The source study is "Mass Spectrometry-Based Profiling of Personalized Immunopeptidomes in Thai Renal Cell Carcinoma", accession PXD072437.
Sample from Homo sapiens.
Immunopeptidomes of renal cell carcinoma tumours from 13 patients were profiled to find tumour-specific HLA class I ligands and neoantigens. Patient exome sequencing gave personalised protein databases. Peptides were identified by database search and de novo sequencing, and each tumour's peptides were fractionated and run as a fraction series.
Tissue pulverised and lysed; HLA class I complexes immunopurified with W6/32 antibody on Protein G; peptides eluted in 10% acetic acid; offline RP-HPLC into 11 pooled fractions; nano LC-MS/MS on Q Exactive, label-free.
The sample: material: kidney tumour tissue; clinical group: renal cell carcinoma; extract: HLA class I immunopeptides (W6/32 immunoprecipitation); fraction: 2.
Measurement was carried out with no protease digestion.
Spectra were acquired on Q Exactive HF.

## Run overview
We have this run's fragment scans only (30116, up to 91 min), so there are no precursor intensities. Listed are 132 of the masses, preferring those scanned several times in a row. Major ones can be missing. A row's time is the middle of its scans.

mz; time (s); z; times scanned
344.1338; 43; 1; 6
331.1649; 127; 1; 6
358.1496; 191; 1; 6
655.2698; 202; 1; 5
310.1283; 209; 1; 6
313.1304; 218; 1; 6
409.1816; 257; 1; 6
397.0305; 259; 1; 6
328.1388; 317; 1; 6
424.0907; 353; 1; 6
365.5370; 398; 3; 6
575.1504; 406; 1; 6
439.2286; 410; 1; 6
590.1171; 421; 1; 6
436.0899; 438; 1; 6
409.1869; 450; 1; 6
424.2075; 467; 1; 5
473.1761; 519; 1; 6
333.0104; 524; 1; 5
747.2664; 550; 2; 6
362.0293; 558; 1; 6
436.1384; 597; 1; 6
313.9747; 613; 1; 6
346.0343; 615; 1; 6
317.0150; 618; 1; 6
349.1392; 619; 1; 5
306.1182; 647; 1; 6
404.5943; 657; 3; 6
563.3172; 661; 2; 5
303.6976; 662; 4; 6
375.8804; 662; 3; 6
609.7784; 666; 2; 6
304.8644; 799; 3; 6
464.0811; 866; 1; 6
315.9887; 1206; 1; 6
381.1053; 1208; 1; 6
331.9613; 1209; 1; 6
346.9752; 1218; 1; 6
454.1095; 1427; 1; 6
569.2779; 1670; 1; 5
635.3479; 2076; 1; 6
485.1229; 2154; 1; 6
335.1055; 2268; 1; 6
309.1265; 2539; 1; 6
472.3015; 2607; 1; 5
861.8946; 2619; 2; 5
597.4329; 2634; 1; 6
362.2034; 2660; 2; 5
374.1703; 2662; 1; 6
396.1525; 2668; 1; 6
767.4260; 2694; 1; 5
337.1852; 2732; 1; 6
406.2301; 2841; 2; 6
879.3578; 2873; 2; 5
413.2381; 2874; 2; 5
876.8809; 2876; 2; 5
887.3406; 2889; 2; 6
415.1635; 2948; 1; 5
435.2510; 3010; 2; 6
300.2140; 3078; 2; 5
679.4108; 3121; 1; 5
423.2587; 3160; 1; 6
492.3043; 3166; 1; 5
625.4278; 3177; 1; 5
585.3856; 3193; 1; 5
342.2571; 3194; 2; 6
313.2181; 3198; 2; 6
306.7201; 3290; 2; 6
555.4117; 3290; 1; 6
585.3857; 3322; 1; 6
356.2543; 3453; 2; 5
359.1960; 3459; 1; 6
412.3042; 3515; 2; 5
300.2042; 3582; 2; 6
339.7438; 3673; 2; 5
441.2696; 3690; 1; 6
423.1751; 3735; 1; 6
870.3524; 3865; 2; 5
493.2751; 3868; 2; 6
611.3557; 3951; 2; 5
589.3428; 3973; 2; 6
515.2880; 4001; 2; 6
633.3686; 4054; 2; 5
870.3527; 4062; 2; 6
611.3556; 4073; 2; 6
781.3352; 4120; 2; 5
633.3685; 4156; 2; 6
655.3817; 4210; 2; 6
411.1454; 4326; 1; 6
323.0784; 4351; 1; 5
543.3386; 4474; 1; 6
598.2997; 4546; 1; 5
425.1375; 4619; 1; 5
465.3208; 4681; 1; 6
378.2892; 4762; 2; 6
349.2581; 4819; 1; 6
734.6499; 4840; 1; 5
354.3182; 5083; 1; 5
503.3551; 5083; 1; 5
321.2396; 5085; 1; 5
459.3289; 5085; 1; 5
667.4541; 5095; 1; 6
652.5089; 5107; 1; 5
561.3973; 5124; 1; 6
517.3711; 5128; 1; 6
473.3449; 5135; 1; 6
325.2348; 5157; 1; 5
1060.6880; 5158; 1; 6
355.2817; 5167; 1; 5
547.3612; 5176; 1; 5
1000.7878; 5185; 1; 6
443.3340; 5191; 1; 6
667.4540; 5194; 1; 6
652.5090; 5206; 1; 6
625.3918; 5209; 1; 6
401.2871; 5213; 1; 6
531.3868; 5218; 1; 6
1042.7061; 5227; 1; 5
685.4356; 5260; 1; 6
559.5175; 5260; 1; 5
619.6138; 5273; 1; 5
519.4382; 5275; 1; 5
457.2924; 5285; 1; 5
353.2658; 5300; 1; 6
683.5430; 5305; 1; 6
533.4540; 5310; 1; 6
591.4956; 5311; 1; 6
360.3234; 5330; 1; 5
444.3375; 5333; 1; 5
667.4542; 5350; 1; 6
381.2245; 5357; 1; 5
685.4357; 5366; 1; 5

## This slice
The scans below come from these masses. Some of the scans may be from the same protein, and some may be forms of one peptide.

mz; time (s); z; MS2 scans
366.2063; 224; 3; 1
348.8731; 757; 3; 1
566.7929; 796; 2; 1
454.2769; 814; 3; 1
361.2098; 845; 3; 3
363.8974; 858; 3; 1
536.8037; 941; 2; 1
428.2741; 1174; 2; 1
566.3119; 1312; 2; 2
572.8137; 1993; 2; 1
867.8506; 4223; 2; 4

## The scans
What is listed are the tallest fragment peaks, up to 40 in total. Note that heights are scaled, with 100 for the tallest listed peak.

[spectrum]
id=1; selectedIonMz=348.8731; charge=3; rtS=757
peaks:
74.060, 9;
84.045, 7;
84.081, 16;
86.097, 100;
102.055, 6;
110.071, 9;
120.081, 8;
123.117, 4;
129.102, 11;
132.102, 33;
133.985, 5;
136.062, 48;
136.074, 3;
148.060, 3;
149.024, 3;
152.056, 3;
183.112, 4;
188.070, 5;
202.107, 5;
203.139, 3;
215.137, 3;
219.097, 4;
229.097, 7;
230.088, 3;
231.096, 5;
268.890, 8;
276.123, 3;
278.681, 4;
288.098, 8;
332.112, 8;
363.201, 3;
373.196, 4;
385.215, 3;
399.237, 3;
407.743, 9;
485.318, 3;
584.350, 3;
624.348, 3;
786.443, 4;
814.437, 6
Best hit: REKVTEVAL
Chance of being right: 40%
Lower-ranked matches: KLGEREVTL (confidence 15%)
Protein: A-kinase anchor protein 12 (AKAP12, Q02952), if the peptide is right
Explained peaks (first sequence):
| m/z | ion |
|---|---|
| 74.060 | imm T |
| 84.045 | imm E-H2O |
| 84.081 | imm K-NH3 |
| 86.097 | imm L/I |
| 102.055 | imm E |
| 132.102 | y1 |
| 203.139 | y2 |
| 363.201 | b6-H2O++ |

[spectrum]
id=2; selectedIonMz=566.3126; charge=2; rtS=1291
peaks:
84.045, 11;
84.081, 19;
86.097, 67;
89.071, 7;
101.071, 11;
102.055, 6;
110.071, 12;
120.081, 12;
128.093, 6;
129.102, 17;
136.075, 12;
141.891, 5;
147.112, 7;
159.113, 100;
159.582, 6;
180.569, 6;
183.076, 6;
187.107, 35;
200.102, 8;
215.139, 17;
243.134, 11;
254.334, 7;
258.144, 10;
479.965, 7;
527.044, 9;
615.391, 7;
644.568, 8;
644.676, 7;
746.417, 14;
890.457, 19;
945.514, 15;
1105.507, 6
Best hit: SVAQMNLLQK
Chance of being right: 99%
Protein: Rho GTPase-activating protein 7 (DLC1, Q96QB1)
Explained peaks:
| m/z | ion |
|---|---|
| 84.045 | imm Q-NH3 |
| 84.081 | imm K-NH3 |
| 86.097 | imm L/I |
| 101.071 | imm Q |
| 129.102 | y1-H2O |
| 147.112 | y1 |
| 159.113 | a2 |
| 187.107 | b2 |
| 200.102 | internal-AQ |
| 258.144 | b3 |
| 746.417 | y6 |
| 945.514 | y8 |

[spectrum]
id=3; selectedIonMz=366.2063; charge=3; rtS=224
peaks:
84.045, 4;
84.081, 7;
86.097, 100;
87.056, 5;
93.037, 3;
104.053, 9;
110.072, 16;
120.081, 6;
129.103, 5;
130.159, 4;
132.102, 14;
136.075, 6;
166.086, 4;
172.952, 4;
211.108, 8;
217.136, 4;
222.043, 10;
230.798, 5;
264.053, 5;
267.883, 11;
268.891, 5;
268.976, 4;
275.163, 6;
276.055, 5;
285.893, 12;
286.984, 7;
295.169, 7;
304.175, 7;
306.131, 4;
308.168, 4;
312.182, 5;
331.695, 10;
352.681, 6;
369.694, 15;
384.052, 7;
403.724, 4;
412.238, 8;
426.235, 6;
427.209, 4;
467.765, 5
Best hit: HRNKAMINL
Chance of being right: 95%
Protein: CDGSH iron-sulfur domain-containing protein 1 (CISD1, Q9NZ45)
Explained peaks:
| m/z | ion |
|---|---|
| 84.081 | imm K-NH3 |
| 86.097 | imm L/I |
| 87.056 | imm N |
| 104.053 | imm M |
| 110.072 | imm H |
| 132.102 | y1 |
| 295.169 | b5-H2O++ |
| 304.175 | b5++ |
| 369.694 | b6++ |
| 426.235 | b7++ |

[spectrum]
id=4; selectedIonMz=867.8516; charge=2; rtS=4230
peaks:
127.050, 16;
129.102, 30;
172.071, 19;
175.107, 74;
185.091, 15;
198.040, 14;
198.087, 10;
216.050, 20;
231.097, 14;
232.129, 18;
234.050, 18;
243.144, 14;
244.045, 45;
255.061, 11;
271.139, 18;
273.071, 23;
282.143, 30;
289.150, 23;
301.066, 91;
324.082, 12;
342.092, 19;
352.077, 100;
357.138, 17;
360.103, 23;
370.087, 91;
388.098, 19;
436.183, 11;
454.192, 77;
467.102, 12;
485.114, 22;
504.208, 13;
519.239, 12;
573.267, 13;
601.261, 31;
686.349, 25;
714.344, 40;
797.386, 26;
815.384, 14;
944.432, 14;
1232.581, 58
Best hit: no peptide assigned

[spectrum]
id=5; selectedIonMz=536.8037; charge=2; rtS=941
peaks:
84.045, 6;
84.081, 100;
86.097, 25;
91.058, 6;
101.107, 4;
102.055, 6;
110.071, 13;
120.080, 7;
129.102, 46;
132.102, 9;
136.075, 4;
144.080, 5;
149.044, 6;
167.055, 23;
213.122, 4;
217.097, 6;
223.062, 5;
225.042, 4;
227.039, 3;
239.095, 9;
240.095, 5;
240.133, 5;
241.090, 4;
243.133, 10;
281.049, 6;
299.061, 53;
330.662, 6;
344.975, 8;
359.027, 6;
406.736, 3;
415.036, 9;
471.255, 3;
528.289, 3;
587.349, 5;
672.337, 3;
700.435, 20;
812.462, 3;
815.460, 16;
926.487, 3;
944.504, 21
Best hit: KEDIRAVEL
Chance of being right: 99%
Protein: Myotubularin-related protein 11 (MTMR11, A4FU01)
Explained peaks:
| m/z | ion |
|---|---|
| 84.045 | imm E-H2O |
| 84.081 | imm K-NH3 |
| 86.097 | imm L/I |
| 101.107 | a1 |
| 102.055 | imm E |
| 132.102 | y1 |
| 240.133 | b2-H2O |
| 243.133 | y2-H2O |
| 406.736 | b7++ |
| 471.255 | b8++ |
| 528.289 | parent-NH3++ |
| 587.349 | y5 |
| 700.435 | y6 |
| 812.462 | b7 |
| 815.460 | y7 |
| 926.487 | y8-H2O |
| 944.504 | y8 |

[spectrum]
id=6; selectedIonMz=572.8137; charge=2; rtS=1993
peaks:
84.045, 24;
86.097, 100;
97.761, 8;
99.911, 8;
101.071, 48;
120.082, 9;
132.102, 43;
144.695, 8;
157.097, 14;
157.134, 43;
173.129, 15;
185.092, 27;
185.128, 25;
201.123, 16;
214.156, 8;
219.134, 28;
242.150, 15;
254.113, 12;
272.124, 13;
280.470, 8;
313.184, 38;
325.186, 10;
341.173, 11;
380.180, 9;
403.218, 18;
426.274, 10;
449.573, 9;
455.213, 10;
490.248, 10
Best hit: AIQLTQSPSSL
Chance of being right: 98%
Protein: Immunoglobulin kappa variable 1D-13 (IGKV1D-13, A0A0B4J2D9)
Explained peaks:
| m/z | ion |
|---|---|
| 84.045 | imm Q-NH3 |
| 86.097 | imm L/I |
| 101.071 | imm Q |
| 132.102 | y1 |
| 157.097 | internal-SP-CO |
| 157.134 | a2 |
| 185.092 | internal-SP |
| 185.128 | b2 |
| 201.123 | y2-H2O |
| 214.156 | internal-IQ-CO |
| 219.134 | y2 |
| 242.150 | internal-IQ |
| 254.113 | internal-SPS-H2O |
| 272.124 | internal-SPS |
| 313.184 | b3 |
| 403.218 | y4 |
| 426.274 | b4 |
| 490.248 | y5 |

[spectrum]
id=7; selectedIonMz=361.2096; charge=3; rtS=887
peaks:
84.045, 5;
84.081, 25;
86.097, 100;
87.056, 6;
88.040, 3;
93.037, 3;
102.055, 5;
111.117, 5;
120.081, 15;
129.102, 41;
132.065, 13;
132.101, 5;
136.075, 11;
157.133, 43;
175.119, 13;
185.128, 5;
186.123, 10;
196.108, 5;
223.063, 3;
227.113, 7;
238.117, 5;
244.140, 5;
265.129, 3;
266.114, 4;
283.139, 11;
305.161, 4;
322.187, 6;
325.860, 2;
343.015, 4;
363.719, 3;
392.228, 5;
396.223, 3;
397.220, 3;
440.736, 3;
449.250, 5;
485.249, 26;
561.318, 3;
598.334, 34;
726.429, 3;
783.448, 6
Best hit: ALNGKIYFR
Chance of being right: 99%
Protein: Ribosome production factor 2 homolog (RPF2, Q9H7B2)
Explained peaks:
| m/z | ion |
|---|---|
| 84.081 | imm K-NH3 |
| 86.097 | imm L/I |
| 87.056 | imm N |
| 120.081 | imm F |
| 136.075 | imm Y |
| 157.133 | a2 |
| 175.119 | y1 |
| 185.128 | b2 |
| 186.123 | internal-GK |
| 305.161 | y2-NH3 |
| 322.187 | y2 |
| 363.719 | y5++ |
| 392.228 | y6++ |
| 440.736 | y7-NH3++ |
| 449.250 | y7++ |
| 485.249 | y3 |
| 598.334 | y4 |
| 726.429 | y5 |
| 783.448 | y6 |

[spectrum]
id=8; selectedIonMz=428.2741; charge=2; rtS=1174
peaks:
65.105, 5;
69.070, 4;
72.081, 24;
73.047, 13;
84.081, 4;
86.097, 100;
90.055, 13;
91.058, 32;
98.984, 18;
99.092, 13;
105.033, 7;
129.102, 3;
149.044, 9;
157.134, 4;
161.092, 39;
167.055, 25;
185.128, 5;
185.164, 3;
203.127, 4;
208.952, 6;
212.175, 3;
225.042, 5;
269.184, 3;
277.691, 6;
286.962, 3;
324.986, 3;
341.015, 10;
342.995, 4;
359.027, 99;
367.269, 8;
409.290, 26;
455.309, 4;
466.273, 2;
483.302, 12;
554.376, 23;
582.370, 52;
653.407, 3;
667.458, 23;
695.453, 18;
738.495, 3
Best hit: GRIGVVIAA
Chance of being right: 99%
Protein: Tensin-1 (TNS1, Q9HBL0)
Explained peaks:
| m/z | ion |
|---|---|
| 72.081 | imm V |
| 86.097 | imm L/I |
| 90.055 | y1 |
| 157.134 | internal-IA-CO |
| 161.092 | y2 |
| 185.128 | internal-IA |
| 455.309 | a5 |
| 466.273 | b5-NH3 |
| 483.302 | b5 |
| 554.376 | a6 |
| 582.370 | b6 |
| 667.458 | a7 |
| 695.453 | b7 |

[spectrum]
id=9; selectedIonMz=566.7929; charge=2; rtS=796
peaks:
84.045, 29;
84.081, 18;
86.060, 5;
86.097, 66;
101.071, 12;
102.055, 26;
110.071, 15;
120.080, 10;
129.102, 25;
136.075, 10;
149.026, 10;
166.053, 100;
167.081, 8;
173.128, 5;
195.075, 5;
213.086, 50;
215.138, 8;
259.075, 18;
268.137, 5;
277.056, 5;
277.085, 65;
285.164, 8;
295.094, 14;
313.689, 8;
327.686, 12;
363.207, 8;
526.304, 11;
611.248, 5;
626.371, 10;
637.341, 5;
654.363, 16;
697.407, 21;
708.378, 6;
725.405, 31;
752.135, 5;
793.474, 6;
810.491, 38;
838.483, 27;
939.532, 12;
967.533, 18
Best hit: QRLQQALEM[Oxidation]
Chance of being right: 95%
Protein: Enhancer of filamentation 1 (NEDD9, Q14511)
Explained peaks:
| m/z | ion |
|---|---|
| 84.045 | imm E-H2O |
| 86.097 | imm L/I |
| 101.071 | a1 |
| 102.055 | imm E |
| 166.053 | y1 |
| 268.137 | b2-NH3 |
| 277.085 | y2-H2O |
| 285.164 | b2 |
| 295.094 | y2 |
| 327.686 | b5++ |
| 363.207 | b6++ |
| 526.304 | b4 |
| 626.371 | a5 |
| 637.341 | b5-NH3 |
| 654.363 | b5 |
| 697.407 | a6 |
| 708.378 | b6-NH3 |
| 725.405 | b6 |
| 810.491 | a7 |
| 838.483 | b7 |
| 939.532 | a8 |
| 967.533 | b8 |

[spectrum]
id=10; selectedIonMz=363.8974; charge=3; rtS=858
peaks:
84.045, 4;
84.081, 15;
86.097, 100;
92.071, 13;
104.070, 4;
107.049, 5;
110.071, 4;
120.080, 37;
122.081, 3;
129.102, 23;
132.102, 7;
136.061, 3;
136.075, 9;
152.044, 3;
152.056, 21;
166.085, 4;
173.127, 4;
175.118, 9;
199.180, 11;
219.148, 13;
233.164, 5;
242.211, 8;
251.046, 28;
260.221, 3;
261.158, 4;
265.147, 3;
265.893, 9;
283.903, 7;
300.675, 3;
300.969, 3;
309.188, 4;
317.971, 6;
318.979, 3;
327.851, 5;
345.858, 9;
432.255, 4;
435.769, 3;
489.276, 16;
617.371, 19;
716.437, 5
Best hit: IIFVKSVQR
Chance of being right: 99%
Protein: ATP-dependent RNA helicase DDX39A (DDX39A, O00148)
Explained peaks:
| m/z | ion |
|---|---|
| 84.045 | imm Q-NH3 |
| 84.081 | imm K-NH3 |
| 86.097 | imm L/I |
| 120.080 | imm F |
| 175.118 | y1 |
| 199.180 | a2 |
| 233.164 | internal-IF-CO |
| 261.158 | internal-IF |
| 300.675 | y5-NH3++ |
| 309.188 | y5++ |
| 432.255 | y7++ |
| 489.276 | y4 |
| 617.371 | y5 |
| 716.437 | y6 |

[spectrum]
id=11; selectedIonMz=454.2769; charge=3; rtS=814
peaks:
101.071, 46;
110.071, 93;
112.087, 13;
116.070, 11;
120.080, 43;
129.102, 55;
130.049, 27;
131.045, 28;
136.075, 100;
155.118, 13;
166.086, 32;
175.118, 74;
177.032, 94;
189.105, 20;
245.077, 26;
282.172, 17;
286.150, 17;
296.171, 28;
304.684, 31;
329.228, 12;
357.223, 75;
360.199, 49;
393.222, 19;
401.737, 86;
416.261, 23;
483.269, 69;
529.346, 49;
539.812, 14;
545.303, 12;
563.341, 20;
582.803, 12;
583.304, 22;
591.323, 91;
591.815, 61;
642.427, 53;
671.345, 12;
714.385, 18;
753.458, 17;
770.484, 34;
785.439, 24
Best hit: RSLPHQLLLQR
Chance of being right: 99%
Protein: SH3 and multiple ankyrin repeat domains protein 3 (SHANK3, Q9BYB0)
Explained peaks:
| m/z | ion |
|---|---|
| 101.071 | imm Q |
| 110.071 | imm H |
| 112.087 | imm R-NH3 |
| 175.118 | y1 |
| 286.150 | y2-NH3 |
| 296.171 | b5++ |
| 329.228 | a3 |
| 357.223 | b3 |
| 360.199 | b6++ |
| 416.261 | y3 |
| 529.346 | y4 |
| 642.427 | y5 |
| 753.458 | y6-NH3 |
| 770.484 | y6 |

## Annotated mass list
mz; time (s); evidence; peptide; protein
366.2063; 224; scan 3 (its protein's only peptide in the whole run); HRNKAMINL; CISD1 (rests on one peptide)
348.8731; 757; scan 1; REKVTEVAL (only a guess); AKAP12, if the peptide is right
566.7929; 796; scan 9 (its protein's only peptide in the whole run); QRLQQALEM[Oxidation]; NEDD9 (rests on one peptide)
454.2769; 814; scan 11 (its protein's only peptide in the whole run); RSLPHQLLLQR; SHANK3 (rests on one peptide)
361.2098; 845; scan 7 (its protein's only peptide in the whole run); ALNGKIYFR; RPF2 (rests on one peptide)
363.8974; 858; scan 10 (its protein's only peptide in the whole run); IIFVKSVQR; DDX39A (rests on one peptide)
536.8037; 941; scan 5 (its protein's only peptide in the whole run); KEDIRAVEL; MTMR11 (rests on one peptide)
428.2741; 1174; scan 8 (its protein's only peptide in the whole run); GRIGVVIAA; TNS1 (rests on one peptide)
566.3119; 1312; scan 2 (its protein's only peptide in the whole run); SVAQMNLLQK; DLC1 (rests on one peptide)
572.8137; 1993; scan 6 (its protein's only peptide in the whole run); AIQLTQSPSSL; IGKV1D-13 (rests on one peptide)
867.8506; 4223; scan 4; unknown; -